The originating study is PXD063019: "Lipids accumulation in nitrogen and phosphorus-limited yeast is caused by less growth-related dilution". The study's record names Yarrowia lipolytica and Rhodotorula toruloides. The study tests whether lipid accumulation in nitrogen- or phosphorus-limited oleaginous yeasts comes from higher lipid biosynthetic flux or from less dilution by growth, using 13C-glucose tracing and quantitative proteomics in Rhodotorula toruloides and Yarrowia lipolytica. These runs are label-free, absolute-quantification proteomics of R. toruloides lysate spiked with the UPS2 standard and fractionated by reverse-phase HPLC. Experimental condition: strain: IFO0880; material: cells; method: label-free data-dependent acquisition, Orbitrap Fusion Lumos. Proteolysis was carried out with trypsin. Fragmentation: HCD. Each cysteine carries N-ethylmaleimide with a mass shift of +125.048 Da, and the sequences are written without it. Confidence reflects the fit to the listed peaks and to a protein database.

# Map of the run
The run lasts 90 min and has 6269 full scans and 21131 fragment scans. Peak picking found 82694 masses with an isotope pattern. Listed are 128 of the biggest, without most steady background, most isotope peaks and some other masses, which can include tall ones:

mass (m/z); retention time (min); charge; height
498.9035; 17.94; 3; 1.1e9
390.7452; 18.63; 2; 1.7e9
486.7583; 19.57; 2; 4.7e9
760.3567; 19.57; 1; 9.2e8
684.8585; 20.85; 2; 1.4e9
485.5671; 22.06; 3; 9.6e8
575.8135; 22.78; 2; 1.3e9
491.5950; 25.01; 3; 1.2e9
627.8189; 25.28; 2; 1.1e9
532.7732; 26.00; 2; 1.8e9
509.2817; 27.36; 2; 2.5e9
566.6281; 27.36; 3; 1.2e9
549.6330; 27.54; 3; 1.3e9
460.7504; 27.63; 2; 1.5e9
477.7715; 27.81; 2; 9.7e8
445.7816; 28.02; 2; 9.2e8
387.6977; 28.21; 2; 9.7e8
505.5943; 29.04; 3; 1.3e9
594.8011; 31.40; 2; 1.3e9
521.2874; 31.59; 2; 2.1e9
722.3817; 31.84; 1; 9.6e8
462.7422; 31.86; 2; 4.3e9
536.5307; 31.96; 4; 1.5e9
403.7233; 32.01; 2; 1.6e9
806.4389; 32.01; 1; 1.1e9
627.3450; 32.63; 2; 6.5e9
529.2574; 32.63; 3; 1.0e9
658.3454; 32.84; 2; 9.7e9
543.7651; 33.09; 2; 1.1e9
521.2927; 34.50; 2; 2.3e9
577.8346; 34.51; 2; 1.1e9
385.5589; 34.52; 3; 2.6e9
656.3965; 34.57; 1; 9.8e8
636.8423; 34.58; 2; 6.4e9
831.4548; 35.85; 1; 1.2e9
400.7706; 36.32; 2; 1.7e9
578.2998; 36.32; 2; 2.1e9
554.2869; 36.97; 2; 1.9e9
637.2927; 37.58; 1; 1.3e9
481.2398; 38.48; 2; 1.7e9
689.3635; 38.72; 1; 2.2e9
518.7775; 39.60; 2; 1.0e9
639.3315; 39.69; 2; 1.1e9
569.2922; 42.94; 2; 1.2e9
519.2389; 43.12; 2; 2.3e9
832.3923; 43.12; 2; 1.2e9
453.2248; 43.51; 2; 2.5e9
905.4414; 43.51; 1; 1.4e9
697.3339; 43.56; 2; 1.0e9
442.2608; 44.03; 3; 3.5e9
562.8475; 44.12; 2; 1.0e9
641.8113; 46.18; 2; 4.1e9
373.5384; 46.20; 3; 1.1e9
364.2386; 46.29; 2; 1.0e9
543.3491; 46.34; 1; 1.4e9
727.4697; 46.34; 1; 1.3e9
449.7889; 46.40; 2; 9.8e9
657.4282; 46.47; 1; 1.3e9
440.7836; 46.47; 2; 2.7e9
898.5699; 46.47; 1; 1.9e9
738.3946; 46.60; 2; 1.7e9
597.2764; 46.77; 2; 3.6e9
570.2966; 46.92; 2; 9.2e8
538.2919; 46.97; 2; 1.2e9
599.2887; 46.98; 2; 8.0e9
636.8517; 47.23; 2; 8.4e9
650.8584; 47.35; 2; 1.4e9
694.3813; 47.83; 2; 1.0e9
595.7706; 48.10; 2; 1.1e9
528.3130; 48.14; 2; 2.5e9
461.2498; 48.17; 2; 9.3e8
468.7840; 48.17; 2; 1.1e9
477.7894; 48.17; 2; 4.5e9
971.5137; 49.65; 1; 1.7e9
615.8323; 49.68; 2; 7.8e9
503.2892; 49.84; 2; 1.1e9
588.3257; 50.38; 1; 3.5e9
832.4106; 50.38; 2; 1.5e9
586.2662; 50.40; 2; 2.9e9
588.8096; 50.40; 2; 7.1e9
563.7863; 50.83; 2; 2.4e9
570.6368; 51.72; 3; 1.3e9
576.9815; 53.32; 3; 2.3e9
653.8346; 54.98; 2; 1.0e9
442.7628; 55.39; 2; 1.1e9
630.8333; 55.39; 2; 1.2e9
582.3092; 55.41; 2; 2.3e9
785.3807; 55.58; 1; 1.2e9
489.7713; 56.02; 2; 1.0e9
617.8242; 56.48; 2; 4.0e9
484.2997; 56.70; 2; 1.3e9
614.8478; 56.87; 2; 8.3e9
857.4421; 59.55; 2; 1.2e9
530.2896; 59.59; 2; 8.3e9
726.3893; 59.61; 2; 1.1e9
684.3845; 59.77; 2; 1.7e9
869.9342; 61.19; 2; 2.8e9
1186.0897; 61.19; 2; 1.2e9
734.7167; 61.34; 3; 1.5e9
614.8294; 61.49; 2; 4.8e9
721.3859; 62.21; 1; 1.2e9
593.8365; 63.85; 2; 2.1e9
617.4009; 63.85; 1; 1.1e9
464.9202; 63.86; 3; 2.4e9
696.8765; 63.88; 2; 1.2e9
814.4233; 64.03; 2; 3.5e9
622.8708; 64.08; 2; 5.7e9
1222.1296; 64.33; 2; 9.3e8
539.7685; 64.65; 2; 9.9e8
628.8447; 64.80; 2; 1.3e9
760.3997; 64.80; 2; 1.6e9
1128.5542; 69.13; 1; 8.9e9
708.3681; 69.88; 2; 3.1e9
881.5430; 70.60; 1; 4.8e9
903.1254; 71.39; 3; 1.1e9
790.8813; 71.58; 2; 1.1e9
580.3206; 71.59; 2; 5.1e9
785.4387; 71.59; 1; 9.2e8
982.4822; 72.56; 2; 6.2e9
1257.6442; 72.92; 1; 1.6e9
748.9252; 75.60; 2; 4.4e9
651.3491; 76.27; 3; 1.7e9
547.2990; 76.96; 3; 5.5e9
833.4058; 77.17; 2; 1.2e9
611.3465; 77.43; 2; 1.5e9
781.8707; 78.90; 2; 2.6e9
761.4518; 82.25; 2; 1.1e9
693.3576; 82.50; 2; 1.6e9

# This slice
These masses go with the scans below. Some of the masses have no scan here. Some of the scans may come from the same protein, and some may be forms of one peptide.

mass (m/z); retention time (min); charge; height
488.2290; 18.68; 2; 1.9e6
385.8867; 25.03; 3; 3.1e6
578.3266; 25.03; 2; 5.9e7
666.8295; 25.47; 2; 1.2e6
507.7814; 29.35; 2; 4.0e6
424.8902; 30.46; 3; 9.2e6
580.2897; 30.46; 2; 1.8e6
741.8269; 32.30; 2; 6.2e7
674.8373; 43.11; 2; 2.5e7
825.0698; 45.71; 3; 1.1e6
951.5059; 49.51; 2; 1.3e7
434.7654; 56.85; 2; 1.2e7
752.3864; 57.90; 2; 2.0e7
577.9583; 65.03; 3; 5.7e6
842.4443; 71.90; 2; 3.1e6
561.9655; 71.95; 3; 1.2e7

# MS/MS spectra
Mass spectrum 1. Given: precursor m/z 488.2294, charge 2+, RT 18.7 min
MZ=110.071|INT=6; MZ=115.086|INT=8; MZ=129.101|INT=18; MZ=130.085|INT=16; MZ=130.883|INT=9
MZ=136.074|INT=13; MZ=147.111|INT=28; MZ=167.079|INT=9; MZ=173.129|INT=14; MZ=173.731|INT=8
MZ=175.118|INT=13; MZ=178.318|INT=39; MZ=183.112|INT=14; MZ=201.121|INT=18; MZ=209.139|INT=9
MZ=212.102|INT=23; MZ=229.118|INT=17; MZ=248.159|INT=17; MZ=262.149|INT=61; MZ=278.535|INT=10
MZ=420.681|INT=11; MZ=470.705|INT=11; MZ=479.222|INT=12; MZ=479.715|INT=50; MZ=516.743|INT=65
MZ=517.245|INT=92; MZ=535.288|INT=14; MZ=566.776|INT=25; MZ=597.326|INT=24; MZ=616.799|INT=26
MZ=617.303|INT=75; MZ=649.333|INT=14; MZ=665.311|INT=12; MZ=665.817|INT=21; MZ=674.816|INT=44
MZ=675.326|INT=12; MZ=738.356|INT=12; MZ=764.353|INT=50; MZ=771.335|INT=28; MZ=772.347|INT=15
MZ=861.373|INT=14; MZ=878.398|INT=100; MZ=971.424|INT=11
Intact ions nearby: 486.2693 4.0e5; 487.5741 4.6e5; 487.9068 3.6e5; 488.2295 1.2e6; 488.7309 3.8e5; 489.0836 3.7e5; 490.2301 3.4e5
Best hit: PNDNTWTK
Match confidence: 99%
Competing matches: none in contention
Source protein: WD40-repeat-containing domain protein (AAT19DRAFT_14495, A0A2T0A7Y7)
Peaks accounted for: 129.101: y1-H2O, 130.085: y1-NH3, 147.111: y1, 212.102: b2, 248.159: y2, 479.222: precursor-H2O 2+, 479.715: precursor-NH3 2+, 535.288: y4, 649.333: y5, 764.353: y6, 861.373: y7-NH3, 878.398: y7

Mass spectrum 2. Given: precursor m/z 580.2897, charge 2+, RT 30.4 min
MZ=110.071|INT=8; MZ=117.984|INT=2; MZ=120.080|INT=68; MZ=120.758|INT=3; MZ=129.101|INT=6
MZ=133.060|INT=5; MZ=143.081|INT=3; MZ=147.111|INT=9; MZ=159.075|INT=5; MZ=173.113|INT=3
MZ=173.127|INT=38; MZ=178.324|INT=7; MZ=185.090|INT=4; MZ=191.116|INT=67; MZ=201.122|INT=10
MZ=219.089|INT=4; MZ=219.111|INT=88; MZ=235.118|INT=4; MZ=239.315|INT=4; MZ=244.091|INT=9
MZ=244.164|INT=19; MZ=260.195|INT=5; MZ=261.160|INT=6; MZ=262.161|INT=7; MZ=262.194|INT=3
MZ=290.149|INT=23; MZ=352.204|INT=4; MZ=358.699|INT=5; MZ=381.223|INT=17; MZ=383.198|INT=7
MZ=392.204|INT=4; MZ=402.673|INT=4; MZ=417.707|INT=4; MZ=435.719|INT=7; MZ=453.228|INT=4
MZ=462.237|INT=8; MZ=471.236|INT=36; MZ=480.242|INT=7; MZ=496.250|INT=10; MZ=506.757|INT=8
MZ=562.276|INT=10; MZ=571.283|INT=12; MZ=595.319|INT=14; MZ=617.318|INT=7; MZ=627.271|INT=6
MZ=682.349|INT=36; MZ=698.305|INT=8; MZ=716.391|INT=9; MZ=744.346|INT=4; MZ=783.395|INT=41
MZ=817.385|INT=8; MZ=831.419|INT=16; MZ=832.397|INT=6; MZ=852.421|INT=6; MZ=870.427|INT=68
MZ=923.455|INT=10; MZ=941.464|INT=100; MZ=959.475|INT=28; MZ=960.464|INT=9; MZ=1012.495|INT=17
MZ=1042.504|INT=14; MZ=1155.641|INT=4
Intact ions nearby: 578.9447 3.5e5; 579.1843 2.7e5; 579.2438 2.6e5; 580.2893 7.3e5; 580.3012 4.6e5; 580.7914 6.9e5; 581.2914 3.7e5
Best hit: FAASTSVDHPK
Match confidence: 99%
Competing matches: none in contention
Source protein: Proteophosphoglycan ppg4 (AAT19DRAFT_14974, A0A2T0A9C5)
Peaks accounted for: 110.071: imm(H), 120.080: imm(F), 129.101: y1-H2O, 143.081: internal-AA, 147.111: y1, 159.075: internal-AS, 191.116: a2, 219.111: b2, 235.118: internal-HP, 244.164: y2, 290.149: b3, 381.223: y3, 383.198: y7-H2O 2+, 392.204: y7 2+, 435.719: y8 2+, 462.237: y9-H2O 2+, 471.236: y9 2+, 496.250: y4, 506.757: y10 2+, 571.283: precursor-H2O 2+, 595.319: y5, 682.349: y6, 783.395: y7, 852.421: y8-H2O, 870.427: y8, 923.455: y9-H2O, 941.464: y9, 1012.495: y10

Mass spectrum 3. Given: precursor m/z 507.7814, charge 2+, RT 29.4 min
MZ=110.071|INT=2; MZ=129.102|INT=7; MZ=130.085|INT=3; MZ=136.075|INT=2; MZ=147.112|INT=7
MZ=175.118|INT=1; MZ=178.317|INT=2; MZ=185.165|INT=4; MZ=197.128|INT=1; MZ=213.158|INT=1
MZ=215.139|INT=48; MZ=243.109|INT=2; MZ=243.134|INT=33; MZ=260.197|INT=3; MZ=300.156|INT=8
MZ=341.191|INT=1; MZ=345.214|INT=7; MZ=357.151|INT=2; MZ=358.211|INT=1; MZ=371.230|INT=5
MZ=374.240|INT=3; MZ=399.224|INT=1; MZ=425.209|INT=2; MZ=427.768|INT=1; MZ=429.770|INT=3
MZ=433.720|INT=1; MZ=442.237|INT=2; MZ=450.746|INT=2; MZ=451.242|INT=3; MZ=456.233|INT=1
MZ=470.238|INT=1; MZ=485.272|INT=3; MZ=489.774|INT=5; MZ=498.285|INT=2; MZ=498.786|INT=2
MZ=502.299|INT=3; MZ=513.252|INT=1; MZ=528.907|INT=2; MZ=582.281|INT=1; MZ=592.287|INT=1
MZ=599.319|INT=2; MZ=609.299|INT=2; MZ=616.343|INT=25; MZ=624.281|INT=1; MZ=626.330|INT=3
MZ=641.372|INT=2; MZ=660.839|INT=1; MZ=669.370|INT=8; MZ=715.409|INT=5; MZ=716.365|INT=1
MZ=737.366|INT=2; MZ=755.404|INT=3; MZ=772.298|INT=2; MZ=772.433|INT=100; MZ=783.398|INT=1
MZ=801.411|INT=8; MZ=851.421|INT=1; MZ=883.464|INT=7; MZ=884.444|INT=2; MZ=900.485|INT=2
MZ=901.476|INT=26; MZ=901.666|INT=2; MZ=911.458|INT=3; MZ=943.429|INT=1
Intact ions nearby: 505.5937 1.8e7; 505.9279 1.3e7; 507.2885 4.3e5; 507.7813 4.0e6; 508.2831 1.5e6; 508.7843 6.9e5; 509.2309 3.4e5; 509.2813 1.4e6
Best hit: LEGVNQNLK
Match confidence: 99%
Competing matches: none in contention
Source protein: Mitochondrial DNA polymerase catalytic subunit (FGENESH: predicted gene_3.248, A0A0K3CFF8)
Peaks accounted for: 129.102: y1-H2O, 130.085: y1-NH3, 147.112: y1, 215.139: a2, 243.109: internal-NQ, 243.134: b2, 260.197: y2, 300.156: b3, 357.151: internal-NQN, 358.211: y6 2+, 371.230: a4, 374.240: y3, 399.224: b4, 442.237: y8-H2O 2+, 451.242: y8 2+, 470.238: internal-NQNL, 485.272: y4-NH3, 502.299: y4, 599.319: y5-NH3, 616.343: y5, 715.409: y6, 737.366: b7-H2O, 755.404: y7-NH3, 772.433: y7, 851.421: b8-NH3, 883.464: y8-H2O, 884.444: y8-NH3, 901.476: y8

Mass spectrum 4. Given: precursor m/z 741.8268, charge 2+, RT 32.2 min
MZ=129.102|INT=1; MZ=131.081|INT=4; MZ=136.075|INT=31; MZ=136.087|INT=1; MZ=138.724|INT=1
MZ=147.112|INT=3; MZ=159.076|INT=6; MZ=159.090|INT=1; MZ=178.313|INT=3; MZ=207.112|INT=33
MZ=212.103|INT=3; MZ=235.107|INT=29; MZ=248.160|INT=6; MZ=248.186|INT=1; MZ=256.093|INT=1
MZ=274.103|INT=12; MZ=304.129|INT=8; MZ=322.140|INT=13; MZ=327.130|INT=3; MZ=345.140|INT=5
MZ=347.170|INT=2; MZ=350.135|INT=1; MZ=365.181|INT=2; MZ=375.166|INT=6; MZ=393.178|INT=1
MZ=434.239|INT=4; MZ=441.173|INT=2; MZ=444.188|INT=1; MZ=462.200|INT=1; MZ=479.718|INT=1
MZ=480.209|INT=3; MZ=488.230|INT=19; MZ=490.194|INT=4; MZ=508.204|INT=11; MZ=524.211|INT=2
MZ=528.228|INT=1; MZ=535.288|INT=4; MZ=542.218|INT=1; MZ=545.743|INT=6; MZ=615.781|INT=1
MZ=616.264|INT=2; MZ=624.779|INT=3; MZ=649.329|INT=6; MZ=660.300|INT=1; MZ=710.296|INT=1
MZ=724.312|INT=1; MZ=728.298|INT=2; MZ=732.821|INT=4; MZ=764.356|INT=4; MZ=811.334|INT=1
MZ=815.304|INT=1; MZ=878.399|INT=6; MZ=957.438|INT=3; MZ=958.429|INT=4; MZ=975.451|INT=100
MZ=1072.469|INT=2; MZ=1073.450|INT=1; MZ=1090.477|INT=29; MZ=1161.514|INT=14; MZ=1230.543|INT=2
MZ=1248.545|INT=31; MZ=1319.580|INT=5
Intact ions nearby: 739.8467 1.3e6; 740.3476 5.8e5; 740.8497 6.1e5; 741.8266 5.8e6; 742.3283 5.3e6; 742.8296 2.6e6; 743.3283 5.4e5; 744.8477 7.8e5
Against scan 1, this peptide measures about 507.19 Da heavier. The peaks in common include that scan's y1, y2, y4, y5, y6 and y7.
Best hit: YASADPNDNTWTK
Match confidence: 99%
Competing matches: none in contention
Source protein: WD40-repeat-containing domain protein (AAT19DRAFT_14495, A0A2T0A7Y7)
Peaks accounted for: 129.102: y1-H2O, 131.081: internal-AS-CO, 136.075: imm(Y), 147.112: y1, 159.076: internal-AS, 159.090: imm(W), 207.112: a2, 212.103: internal-PN, 235.107: b2, 248.160: y2, 256.093: internal-SAD-H2O, 274.103: internal-SAD, 304.129: b3-H2O, 322.140: b3, 327.130: internal-DPN, 345.140: internal-ASAD, 365.181: a4, 375.166: b4-H2O, 393.178: b4, 434.239: y3, 441.173: internal-PNDN, 479.718: y8-NH3 2+, 480.209: a5, 488.230: y8 2+, 490.194: b5-H2O, 508.204: b5, 535.288: y4, 542.218: internal-PNDNT, 545.743: y9 2+, 616.264: y11-NH3 2+, 624.779: y11 2+, 649.329: y5, 660.300: y12 2+, 728.298: internal-PNDNTW, 732.821: precursor-H2O 2+, 764.356: y6, 878.399: y7, 957.438: y8-H2O, 958.429: y8-NH3, 975.451: y8, 1072.469: y9-H2O, 1073.450: y9-NH3, 1090.477: y9, 1161.514: y10, 1230.543: y11-H2O, 1248.545: y11, 1319.580: y12

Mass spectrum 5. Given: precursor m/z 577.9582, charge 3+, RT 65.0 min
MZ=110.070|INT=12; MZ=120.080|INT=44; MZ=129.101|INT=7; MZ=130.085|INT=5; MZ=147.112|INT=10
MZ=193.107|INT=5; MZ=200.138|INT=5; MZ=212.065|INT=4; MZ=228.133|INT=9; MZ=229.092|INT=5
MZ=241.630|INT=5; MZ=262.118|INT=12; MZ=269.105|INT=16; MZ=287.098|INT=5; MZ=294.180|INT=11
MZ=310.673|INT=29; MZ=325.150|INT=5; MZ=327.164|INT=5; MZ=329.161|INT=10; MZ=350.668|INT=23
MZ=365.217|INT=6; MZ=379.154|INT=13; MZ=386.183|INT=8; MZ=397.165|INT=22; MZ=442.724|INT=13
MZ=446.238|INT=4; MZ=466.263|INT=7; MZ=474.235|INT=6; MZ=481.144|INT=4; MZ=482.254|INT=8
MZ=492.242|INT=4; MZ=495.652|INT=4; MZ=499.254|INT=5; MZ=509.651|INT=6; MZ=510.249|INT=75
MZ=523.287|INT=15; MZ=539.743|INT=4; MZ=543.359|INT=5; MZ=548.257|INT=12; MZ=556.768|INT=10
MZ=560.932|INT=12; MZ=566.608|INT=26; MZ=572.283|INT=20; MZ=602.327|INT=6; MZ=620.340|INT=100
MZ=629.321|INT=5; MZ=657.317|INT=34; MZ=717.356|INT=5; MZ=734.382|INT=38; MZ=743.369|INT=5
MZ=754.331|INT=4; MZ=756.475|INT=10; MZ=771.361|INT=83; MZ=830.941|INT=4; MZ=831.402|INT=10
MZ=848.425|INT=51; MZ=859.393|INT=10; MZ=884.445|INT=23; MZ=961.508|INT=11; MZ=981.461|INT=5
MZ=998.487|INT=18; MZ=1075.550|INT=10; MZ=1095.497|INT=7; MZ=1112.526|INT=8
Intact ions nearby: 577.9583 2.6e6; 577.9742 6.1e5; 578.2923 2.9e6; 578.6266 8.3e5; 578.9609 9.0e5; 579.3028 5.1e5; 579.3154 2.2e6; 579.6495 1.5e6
Best hit: HMQIFNLNNPGTAFK
Match confidence: 99%
Competing matches: none in contention
Source protein: BY PROTMAP: gi|472586977|gb|EMS24476.1| mRNA export factor [Rhodosporidium toruloides NP11] gi|647394839|emb|CDR36073.1| RHTO0S01e13652g1_1 [Rhodosporidium toruloides] (FGENESH: predicted gene_2.307, A0A0K3C9H8)
Peaks accounted for: 110.070: imm(H), 120.080: imm(F), 129.101: y1-H2O, 130.085: y1-NH3, 147.112: y1, 200.138: internal-NL-CO, 228.133: internal-NL, 229.092: internal-NN, 262.118: internal-FN, 269.105: b2, 294.180: y2, 310.673: y6 2+, 327.164: internal-PGTA, 329.161: b5 2+, 365.217: y3, 379.154: b3-H2O, 386.183: b6 2+, 397.165: b3, 442.724: b7 2+, 466.263: y4, 474.235: internal-PGTAF, 482.254: a4, 492.242: b4-H2O, 510.249: b4, 523.287: y5, 548.257: b9-NH3 2+, 556.768: b9 2+, 572.283: precursor-NH3 3+, 602.327: y6-H2O, 620.340: y6, 629.321: a5, 657.317: b5, 717.356: y7-NH3, 734.382: y7, 743.369: a6, 754.331: b6-NH3, 771.361: b6, 831.402: y8-NH3, 848.425: y8, 884.445: b7, 961.508: y9, 981.461: b8-NH3, 998.487: b8, 1075.550: y10, 1095.497: b9-NH3, 1112.526: b9

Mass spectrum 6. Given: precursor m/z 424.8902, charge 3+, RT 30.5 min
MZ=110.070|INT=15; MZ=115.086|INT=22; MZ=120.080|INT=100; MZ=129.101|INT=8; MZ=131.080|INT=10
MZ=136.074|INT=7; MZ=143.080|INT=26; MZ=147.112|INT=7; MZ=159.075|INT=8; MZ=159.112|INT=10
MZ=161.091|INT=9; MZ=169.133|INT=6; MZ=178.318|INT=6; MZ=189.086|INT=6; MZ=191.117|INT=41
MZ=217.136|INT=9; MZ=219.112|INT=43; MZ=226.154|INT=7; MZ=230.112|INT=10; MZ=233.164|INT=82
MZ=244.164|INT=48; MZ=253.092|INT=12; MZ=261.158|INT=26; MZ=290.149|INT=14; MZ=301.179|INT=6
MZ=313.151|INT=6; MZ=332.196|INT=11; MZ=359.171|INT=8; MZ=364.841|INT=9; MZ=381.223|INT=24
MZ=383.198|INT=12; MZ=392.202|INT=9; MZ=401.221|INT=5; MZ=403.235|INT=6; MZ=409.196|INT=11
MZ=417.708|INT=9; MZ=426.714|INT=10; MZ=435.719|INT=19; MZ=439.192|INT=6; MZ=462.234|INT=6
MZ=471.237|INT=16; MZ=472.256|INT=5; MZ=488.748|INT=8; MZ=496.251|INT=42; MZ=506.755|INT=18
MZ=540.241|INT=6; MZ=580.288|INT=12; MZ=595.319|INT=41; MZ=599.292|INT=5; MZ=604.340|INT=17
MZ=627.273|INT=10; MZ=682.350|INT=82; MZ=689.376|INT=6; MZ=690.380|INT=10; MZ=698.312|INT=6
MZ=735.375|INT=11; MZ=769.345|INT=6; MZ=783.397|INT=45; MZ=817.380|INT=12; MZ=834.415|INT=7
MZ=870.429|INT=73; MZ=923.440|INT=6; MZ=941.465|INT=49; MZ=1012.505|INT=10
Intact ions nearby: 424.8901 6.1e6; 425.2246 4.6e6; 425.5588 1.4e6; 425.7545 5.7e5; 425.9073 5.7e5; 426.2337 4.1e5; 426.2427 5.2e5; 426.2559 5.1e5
Relative to scan 2, this peptide measures about 113.08 Da heavier. The two peak together, so the shorter may have broken off the longer in the ion source. The peaks in common include that scan's y7, y7 2+, y8, y8 2+, y9, y9 2+, y10 and y10 2+. Moved by the same mass: that scan's b2 to 332.196 (b3 here), b3 to 403.235 (b4 here).
Best hit: IFAASTSVDHPK
Match confidence: 99%
Competing matches: none in contention
Source protein: Proteophosphoglycan ppg4 (AAT19DRAFT_14974, A0A2T0A9C5)
Peaks accounted for: 110.070: imm(H), 115.086: internal-AA-CO, 120.080: imm(F), 129.101: y1-H2O, 131.080: internal-AS-CO, 143.080: internal-AA, 147.112: y1, 159.075: internal-AS, 161.091: internal-ST-CO, 189.086: internal-ST, 191.117: y3 2+, 219.112: internal-FA, 226.154: y2-H2O, 230.112: internal-AAS, 233.164: a2, 244.164: y2, 253.092: internal-DH, 261.158: b2, 290.149: internal-FAA, 332.196: b3, 381.223: y3, 383.198: y7-H2O 2+, 392.202: y7 2+, 403.235: b4, 426.714: y8-H2O 2+, 435.719: y8 2+, 439.192: internal-SVDH, 462.234: y9-H2O 2+, 471.237: y9 2+, 472.256: b5-H2O, 496.251: y4, 506.755: y10 2+, 580.288: y11 2+, 595.319: y5, 682.350: y6, 783.397: y7, 870.429: y8, 941.465: y9, 1012.505: y10

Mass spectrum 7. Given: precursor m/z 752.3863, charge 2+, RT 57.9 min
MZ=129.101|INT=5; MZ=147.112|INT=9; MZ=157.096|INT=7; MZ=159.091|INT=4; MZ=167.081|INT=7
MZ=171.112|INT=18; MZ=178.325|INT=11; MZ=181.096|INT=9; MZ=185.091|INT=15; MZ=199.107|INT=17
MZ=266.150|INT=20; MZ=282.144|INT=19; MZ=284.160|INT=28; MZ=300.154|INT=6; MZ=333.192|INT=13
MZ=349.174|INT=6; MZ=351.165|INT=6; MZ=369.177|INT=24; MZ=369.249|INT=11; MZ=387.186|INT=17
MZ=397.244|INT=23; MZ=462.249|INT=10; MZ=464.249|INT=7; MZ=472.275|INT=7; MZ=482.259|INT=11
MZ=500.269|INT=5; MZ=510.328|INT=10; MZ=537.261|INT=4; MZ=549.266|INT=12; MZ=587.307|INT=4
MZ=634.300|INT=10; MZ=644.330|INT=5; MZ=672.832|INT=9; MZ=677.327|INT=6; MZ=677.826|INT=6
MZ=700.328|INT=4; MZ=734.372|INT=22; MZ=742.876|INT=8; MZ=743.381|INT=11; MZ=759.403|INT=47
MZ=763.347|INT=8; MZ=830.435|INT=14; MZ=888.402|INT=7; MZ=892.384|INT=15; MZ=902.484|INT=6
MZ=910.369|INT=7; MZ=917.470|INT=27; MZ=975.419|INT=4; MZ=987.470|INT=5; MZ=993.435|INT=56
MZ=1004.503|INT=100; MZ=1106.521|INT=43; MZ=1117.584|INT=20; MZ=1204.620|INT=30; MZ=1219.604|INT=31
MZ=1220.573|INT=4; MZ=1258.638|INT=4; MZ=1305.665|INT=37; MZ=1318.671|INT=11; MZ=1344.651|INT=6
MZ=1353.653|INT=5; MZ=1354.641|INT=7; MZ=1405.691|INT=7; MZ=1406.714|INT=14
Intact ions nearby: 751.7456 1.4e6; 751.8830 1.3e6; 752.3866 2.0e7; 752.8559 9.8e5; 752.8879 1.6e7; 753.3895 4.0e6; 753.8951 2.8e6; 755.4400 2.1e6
Best hit: PTTSISSAPLSEWK
Match confidence: 99%
Competing matches: none in contention
Source protein: Proteophosphoglycan ppg4 (AAT19DRAFT_14974, A0A2T0A9C5)
Peaks accounted for: 129.101: y1-H2O, 147.112: y1, 159.091: imm(W), 171.112: a2, 181.096: b2-H2O, 199.107: b2, 282.144: b3-H2O, 300.154: b3, 333.192: y2, 369.177: b4-H2O, 387.186: b4, 472.275: a5, 482.259: b5-H2O, 500.269: b5, 549.266: y4, 587.307: b6, 743.381: precursor-H2O 2+, 759.403: y6, 830.435: y7, 917.470: y8, 987.470: y9-NH3, 1004.503: y9, 1117.584: y10, 1204.620: y11, 1305.665: y12, 1406.714: y13

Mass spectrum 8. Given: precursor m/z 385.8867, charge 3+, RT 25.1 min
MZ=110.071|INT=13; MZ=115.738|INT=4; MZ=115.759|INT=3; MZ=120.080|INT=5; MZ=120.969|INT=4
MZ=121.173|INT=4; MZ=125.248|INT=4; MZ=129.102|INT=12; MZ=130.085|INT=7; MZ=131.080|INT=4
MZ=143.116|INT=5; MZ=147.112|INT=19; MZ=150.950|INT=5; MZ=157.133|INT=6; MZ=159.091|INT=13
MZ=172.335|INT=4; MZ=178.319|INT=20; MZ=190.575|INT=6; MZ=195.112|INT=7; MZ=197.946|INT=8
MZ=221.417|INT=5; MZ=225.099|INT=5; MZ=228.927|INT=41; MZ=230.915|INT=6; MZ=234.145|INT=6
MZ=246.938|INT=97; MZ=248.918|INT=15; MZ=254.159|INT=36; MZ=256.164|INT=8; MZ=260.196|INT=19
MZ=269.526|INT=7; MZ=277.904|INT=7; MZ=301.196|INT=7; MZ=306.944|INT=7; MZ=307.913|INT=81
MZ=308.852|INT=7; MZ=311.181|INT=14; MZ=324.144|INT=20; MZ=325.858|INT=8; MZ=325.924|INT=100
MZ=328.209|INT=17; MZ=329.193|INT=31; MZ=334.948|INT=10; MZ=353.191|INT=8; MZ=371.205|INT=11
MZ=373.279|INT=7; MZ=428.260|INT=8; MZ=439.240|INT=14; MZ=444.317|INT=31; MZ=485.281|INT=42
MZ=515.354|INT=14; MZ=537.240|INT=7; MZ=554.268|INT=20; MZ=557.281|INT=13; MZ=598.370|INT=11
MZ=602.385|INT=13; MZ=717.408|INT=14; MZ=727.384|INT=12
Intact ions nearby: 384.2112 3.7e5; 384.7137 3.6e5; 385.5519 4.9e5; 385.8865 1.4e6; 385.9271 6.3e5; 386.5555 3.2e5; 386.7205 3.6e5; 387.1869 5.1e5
Best hit: RPGQDSAALIK
Match confidence: 99%
Competing matches: none in contention
Source protein: Putative subunit of the heterotrimeric G protein (AAT19DRAFT_16141, A0A2T0A5V4)
Peaks accounted for: 129.102: y1-H2O, 130.085: y1-NH3, 147.112: y1, 254.159: b2, 256.164: internal-AAL, 260.196: y2, 311.181: b3, 373.279: y3, 439.240: b4, 444.317: y4, 515.354: y5, 537.240: b5-NH3, 554.268: b5, 602.385: y6, 717.408: y7

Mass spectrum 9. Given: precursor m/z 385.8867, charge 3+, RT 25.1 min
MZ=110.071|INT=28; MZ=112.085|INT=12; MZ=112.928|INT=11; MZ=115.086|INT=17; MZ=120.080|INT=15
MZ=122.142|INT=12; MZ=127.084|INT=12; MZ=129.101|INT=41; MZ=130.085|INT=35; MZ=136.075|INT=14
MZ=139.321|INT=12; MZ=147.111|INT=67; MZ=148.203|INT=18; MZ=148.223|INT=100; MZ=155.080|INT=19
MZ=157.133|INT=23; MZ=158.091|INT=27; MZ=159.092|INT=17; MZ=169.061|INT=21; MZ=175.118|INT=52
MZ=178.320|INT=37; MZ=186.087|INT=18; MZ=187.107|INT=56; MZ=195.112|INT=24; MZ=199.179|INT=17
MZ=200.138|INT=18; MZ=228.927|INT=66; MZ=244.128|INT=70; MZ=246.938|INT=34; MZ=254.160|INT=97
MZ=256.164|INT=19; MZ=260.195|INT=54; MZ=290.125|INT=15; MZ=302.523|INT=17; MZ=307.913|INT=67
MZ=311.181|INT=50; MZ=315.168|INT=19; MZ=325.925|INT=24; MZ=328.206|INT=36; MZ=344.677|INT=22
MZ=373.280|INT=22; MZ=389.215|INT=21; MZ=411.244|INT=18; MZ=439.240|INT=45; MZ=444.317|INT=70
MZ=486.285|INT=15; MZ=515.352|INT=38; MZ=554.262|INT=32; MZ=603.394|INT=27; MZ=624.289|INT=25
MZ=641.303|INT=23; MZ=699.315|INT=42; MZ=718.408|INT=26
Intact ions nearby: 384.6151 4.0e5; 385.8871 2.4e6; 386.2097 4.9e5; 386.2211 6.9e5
The same precursor as scan 8 and at about the same time. Shared peaks include that scan's b3, b4, b5, y1, y2, y3, y4 and y5.
Best hit: RPGQDSAALIK
Match confidence: 99%
Competing matches: none in contention
Source protein: Putative subunit of the heterotrimeric G protein (AAT19DRAFT_16141, A0A2T0A5V4)
Peaks accounted for: 112.085: imm(R-NH3), 129.101: y1-H2O, 130.085: y1-NH3, 147.111: y1, 254.160: b2, 256.164: internal-AAL, 260.195: y2, 311.181: b3, 373.280: y3, 411.244: a4, 439.240: b4, 444.317: y4, 515.352: y5, 554.262: b5, 641.303: b6

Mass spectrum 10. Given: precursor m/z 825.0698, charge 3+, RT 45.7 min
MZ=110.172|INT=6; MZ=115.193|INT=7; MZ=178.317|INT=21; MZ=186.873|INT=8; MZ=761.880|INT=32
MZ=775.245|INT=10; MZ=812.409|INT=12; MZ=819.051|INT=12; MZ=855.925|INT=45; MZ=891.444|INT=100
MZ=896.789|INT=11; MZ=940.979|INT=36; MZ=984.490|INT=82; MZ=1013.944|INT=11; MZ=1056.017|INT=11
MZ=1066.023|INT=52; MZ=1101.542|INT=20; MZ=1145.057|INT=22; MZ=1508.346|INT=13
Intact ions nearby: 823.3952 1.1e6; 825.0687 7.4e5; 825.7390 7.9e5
Best hit: SPSAYSVASTPTTSPYYRPSTPR
Match confidence: 90%
Competing matches: none in contention
Source protein: Proteophosphoglycan ppg4 (FGENESH: predicted gene_3.559, A0A0K3CC99)
Peaks accounted for: 761.880: y13 2+, 812.409: y14 2+, 855.925: y15 2+, 891.444: y16 2+, 940.979: y17 2+, 984.490: y18 2+, 1066.023: y19 2+, 1145.057: y21 2+

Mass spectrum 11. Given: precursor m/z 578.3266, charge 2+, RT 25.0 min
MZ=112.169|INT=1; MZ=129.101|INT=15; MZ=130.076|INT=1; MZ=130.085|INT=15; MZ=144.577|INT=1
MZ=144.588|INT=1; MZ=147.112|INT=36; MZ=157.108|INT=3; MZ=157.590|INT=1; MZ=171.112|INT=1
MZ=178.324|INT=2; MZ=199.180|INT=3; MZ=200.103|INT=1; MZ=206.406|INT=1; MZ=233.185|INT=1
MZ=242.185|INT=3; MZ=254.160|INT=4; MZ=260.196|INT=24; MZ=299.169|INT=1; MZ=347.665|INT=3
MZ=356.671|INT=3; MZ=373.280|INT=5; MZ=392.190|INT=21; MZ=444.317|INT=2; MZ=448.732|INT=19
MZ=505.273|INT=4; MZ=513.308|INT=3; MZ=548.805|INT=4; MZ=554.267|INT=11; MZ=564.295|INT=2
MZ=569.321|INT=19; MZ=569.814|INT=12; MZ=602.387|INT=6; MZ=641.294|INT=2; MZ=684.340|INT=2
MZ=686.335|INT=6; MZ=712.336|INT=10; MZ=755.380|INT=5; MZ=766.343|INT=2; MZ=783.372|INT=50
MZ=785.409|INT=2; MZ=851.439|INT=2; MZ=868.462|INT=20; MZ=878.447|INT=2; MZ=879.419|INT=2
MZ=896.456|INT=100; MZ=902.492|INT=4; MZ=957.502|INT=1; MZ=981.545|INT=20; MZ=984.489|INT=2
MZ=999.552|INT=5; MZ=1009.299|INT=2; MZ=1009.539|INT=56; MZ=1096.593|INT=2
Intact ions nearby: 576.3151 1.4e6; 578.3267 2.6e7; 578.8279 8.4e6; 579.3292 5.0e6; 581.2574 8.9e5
Same neutral mass as scan 8, at another charge and at about the same time. Recurring here: that scan's b2, b5, y1, y2, y3, y4 and y6.
Best hit: RPGQDSAALIK
Match confidence: 99%
Competing matches: none in contention
Source protein: Putative subunit of the heterotrimeric G protein (AAT19DRAFT_16141, A0A2T0A5V4)
Peaks accounted for: 129.101: y1-H2O, 130.085: y1-NH3, 147.112: y1, 242.185: y2-H2O, 254.160: b2, 260.196: y2, 347.665: b7-H2O 2+, 356.671: b7 2+, 373.280: y3, 392.190: b8 2+, 444.317: y4, 448.732: b9 2+, 505.273: b10 2+, 554.267: b5, 569.321: precursor-H2O 2+, 569.814: precursor-NH3 2+, 602.387: y6, 641.294: b6, 684.340: a7, 712.336: b7, 755.380: a8, 766.343: b8-NH3, 783.372: b8, 868.462: a9, 878.447: b9-H2O, 896.456: b9, 902.492: y9, 981.545: a10, 999.552: y10, 1009.539: b10

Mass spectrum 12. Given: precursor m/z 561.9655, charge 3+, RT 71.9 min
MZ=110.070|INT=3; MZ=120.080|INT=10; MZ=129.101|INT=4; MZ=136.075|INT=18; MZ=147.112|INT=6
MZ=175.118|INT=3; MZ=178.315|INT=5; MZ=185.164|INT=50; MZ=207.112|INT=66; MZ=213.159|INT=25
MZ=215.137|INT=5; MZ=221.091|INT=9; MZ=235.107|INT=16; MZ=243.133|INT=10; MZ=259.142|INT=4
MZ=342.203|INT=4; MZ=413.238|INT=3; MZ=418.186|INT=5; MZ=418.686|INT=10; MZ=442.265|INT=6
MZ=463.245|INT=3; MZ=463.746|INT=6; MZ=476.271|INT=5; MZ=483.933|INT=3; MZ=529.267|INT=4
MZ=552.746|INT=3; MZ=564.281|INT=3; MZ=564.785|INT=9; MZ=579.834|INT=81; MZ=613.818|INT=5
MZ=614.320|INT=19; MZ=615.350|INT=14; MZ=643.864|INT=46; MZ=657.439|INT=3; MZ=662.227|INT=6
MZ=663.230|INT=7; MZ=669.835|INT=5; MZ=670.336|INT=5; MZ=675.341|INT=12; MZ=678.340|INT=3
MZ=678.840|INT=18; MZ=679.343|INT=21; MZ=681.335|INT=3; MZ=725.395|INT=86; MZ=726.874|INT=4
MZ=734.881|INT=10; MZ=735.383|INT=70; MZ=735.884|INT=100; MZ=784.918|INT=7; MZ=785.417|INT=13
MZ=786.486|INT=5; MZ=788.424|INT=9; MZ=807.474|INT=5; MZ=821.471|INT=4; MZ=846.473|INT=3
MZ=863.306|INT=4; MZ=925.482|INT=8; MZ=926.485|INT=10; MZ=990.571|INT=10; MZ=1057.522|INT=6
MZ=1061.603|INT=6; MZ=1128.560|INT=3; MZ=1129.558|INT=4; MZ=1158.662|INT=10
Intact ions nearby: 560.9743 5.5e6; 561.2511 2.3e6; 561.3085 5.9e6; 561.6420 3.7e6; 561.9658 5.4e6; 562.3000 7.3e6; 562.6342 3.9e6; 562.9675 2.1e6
Best hit: SFYGAPAGFEQLLRK
Match confidence: 99%
Competing matches: none in contention
Source protein: Putative subunit of the heterotrimeric G protein (AAT19DRAFT_16141, A0A2T0A5V4)
Peaks accounted for: 120.080: imm(F), 129.101: y1-H2O, 136.075: imm(Y), 147.112: y1, 207.112: a2, 221.091: internal-YG, 235.107: b2, 483.933: y13 3+, 579.834: y10 2+, 615.350: y11 2+, 643.864: y12 2+, 657.439: y5, 725.395: y13 2+, 786.486: y6, 990.571: y8, 1061.603: y9, 1158.662: y10

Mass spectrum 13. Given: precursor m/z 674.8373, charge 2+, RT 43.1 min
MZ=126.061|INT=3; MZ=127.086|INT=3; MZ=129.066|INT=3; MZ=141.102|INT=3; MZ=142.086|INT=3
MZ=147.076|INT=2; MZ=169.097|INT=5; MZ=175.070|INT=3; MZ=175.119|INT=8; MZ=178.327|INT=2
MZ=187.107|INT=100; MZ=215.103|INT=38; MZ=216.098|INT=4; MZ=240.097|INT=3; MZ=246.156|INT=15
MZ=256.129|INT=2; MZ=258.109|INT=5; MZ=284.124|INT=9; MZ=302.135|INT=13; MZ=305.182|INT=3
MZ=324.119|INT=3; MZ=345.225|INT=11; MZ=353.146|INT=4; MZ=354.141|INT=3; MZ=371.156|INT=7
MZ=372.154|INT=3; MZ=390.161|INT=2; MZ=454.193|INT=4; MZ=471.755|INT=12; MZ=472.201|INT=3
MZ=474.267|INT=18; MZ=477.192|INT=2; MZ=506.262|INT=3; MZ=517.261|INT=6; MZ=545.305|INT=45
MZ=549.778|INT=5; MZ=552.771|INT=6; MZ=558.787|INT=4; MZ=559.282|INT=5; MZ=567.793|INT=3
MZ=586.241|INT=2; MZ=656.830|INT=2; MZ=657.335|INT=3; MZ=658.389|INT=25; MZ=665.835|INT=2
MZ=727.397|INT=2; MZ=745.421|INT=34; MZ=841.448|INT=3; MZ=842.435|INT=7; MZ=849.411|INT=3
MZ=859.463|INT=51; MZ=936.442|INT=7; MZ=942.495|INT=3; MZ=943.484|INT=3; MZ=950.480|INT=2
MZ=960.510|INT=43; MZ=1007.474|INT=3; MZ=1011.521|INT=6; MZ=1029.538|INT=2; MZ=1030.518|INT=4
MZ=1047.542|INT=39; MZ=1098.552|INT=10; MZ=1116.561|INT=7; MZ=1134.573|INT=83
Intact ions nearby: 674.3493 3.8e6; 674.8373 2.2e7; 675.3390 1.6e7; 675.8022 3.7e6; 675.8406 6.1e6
Best hit: DVSSTNSLAEVAR
Match confidence: 99%
Competing matches: none in contention
Source protein: Mitochondrial DNA polymerase catalytic subunit (FGENESH: predicted gene_3.248, A0A0K3CFF8)
Peaks accounted for: 147.076: internal-SS-CO, 175.070: internal-SS, 175.119: y1, 187.107: a2, 215.103: b2, 216.098: internal-TN, 246.156: y2, 284.124: b3-H2O, 302.135: b3, 345.225: y3, 371.156: b4-H2O, 390.161: internal-SSTN, 471.755: y9-H2O 2+, 472.201: b5-H2O, 474.267: y4, 545.305: y5, 558.787: y11-H2O 2+, 559.282: y11-NH3 2+, 567.793: y11 2+, 586.241: b6-H2O, 658.389: y6, 665.835: precursor-H2O 2+, 745.421: y7, 841.448: y8-H2O, 842.435: y8-NH3, 859.463: y8, 942.495: y9-H2O, 943.484: y9-NH3, 960.510: y9, 1029.538: y10-H2O, 1030.518: y10-NH3, 1047.542: y10, 1116.561: y11-H2O, 1134.573: y11

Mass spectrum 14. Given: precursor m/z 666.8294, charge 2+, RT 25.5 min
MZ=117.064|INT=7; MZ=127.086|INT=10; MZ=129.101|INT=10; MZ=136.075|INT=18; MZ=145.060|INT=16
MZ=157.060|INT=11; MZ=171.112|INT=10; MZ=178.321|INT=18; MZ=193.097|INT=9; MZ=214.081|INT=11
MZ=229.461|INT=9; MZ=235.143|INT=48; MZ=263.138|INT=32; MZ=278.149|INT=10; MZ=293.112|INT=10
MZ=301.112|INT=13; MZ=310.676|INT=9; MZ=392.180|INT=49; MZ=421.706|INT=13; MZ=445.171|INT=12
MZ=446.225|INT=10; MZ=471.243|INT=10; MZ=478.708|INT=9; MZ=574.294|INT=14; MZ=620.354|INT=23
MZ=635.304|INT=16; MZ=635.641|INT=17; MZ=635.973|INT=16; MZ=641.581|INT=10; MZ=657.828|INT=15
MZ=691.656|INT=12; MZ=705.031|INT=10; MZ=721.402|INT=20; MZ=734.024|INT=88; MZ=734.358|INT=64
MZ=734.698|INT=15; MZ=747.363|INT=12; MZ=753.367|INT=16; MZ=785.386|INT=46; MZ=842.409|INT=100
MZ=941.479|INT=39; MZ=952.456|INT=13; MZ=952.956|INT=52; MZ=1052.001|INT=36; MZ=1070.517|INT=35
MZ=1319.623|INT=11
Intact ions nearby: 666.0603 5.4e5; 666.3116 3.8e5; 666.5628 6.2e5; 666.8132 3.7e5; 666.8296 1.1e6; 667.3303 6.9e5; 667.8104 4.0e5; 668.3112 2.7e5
Best hit: VYEVGPNGANQGK
Match confidence: 90%
Competing matches: none in contention
Source protein: BY PROTMAP: gi|472586977|gb|EMS24476.1| mRNA export factor [Rhodosporidium toruloides NP11] gi|647394839|emb|CDR36073.1| RHTO0S01e13652g1_1 [Rhodosporidium toruloides] (FGENESH: predicted gene_2.307, A0A0K3C9H8)
Peaks accounted for: 129.101: y1-H2O, 136.075: imm(Y), 235.143: a2, 263.138: b2, 293.112: internal-YE, 392.180: b3, 421.706: y9 2+, 471.243: y10 2+, 574.294: y6, 657.828: precursor-H2O 2+, 785.386: y8, 842.409: y9, 941.479: y10, 1070.517: y11

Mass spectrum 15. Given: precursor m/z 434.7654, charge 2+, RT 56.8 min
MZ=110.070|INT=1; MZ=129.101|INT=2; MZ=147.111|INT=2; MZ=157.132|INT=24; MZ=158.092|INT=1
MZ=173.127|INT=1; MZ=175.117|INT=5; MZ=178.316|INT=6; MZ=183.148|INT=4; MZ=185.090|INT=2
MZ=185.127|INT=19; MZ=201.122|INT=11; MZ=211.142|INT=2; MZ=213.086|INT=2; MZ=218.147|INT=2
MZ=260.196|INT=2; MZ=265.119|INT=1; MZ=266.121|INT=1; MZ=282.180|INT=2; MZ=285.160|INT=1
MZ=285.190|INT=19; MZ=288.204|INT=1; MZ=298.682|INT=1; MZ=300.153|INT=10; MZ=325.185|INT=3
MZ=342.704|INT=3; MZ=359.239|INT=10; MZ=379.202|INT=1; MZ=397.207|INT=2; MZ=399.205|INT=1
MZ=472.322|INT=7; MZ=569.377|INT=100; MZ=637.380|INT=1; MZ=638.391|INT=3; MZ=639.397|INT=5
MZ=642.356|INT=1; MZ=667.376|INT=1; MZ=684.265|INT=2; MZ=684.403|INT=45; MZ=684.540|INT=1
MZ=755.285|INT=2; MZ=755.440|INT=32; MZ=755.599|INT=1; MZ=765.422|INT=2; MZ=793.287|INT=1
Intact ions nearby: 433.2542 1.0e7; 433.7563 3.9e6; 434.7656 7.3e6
Best hit: LGEPILAR
Match confidence: 95%
Competing matches: none in contention
Source protein: Proteophosphoglycan ppg4 (FGENESH: predicted gene_10.181, A0A0K3CKL2)
Peaks accounted for: 157.132: internal-LA-CO, 158.092: y1-NH3, 175.117: y1, 183.148: internal-PI-CO, 185.127: internal-LA, 211.142: internal-PI, 285.190: y5 2+, 300.153: b3, 359.239: y3, 379.202: b4-H2O, 397.207: b4, 472.322: y4, 569.377: y5, 755.440: y7

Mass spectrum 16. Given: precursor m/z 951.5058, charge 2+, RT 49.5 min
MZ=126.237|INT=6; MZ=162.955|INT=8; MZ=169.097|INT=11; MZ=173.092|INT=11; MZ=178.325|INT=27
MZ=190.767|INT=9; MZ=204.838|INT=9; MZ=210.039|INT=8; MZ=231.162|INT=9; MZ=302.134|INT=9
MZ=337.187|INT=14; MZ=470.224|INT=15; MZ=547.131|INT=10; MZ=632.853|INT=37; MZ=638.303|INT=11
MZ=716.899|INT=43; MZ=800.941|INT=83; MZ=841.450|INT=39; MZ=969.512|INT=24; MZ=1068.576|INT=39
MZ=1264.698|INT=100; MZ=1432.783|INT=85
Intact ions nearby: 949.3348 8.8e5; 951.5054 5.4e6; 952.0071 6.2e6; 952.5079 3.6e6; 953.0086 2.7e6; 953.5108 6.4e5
Best hit: TAEPAPAPVVQPAVQEAAR
Match confidence: 90%
Competing matches: none in contention
Source protein: Proteophosphoglycan ppg4 (AAT19DRAFT_14974, A0A2T0A9C5)
Peaks accounted for: 169.097: internal-PA, 173.092: b2, 302.134: b3, 337.187: internal-PAPA, 470.224: b5, 632.853: y12 2+, 716.899: y14 2+, 800.941: y16 2+, 841.450: y8, 969.512: y9, 1068.576: y10, 1264.698: y12, 1432.783: y14

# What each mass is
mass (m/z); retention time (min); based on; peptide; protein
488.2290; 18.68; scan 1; PNDNTWTK; WD40-repeat-containing domain protein (A0A2T0A7Y7)
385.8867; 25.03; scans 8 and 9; RPGQDSAALIK; Putative subunit of the heterotrimeric G protein (A0A2T0A5V4)
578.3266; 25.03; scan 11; RPGQDSAALIK; Putative subunit of the heterotrimeric G protein (A0A2T0A5V4)
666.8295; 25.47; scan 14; VYEVGPNGANQGK; BY PROTMAP: gi|472586977|gb|EMS24476.1| mRNA export factor [Rhodosporidium toruloides NP11] gi|647394839|emb|CDR36073.1| RHTO0S01e13652g1_1 [Rhodosporidium toruloides] (A0A0K3C9H8)
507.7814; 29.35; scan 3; LEGVNQNLK; Mitochondrial DNA polymerase catalytic subunit (A0A0K3CFF8)
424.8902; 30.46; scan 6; IFAASTSVDHPK; Proteophosphoglycan ppg4 (A0A2T0A9C5)
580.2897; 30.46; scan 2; FAASTSVDHPK; Proteophosphoglycan ppg4 (A0A2T0A9C5)
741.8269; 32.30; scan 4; YASADPNDNTWTK; WD40-repeat-containing domain protein (A0A2T0A7Y7)
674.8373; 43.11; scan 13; DVSSTNSLAEVAR; Mitochondrial DNA polymerase catalytic subunit (A0A0K3CFF8)
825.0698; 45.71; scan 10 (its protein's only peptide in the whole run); SPSAYSVASTPTTSPYYRPSTPR; Proteophosphoglycan ppg4 (A0A0K3CC99) (rests on one peptide)
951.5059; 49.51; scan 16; TAEPAPAPVVQPAVQEAAR; Proteophosphoglycan ppg4 (A0A2T0A9C5)
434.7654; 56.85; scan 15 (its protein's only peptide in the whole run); LGEPILAR; Proteophosphoglycan ppg4 (A0A0K3CKL2) (rests on one peptide)
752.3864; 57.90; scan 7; PTTSISSAPLSEWK; Proteophosphoglycan ppg4 (A0A2T0A9C5)
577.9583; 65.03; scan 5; HMQIFNLNNPGTAFK; BY PROTMAP: gi|472586977|gb|EMS24476.1| mRNA export factor [Rhodosporidium toruloides NP11] gi|647394839|emb|CDR36073.1| RHTO0S01e13652g1_1 [Rhodosporidium toruloides] (A0A0K3C9H8)
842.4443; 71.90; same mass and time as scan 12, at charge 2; SFYGAPAGFEQLLRK; Putative subunit of the heterotrimeric G protein (A0A2T0A5V4)
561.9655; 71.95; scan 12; SFYGAPAGFEQLLRK; Putative subunit of the heterotrimeric G protein (A0A2T0A5V4)

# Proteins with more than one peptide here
- Scans 1 and 4: 2 peptides of WD40-repeat-containing domain protein (AAT19DRAFT_14495, A0A2T0A7Y7). These scans cover residues 583-595 of its 621 residues.
- Scans 2, 6, 7 and 16: 4 peptides of Proteophosphoglycan ppg4 (AAT19DRAFT_14974, A0A2T0A9C5). These scans cover residues 70-88, 145-158 and 271-282 of its 515 residues.
- Scans 3 and 13: 2 peptides of Mitochondrial DNA polymerase catalytic subunit (FGENESH: predicted gene_3.248, A0A0K3CFF8). These scans cover residues 463-475 and 571-579 of its 1522 residues.
- Scans 5 and 14: 2 peptides of BY PROTMAP: gi|472586977|gb|EMS24476.1| mRNA export factor [Rhodosporidium toruloides NP11] gi|647394839|emb|CDR36073.1| RHTO0S01e13652g1_1 [Rhodosporidium toruloides] (FGENESH: predicted gene_2.307, A0A0K3C9H8). These scans cover residues 47-59 and 169-183 of its 350 residues.
- Scans 8, 9, 11 and 12: 2 peptides of Putative subunit of the heterotrimeric G protein (AAT19DRAFT_16141, A0A2T0A5V4). These scans cover residues 28-38 and 307-321 of its 397 residues.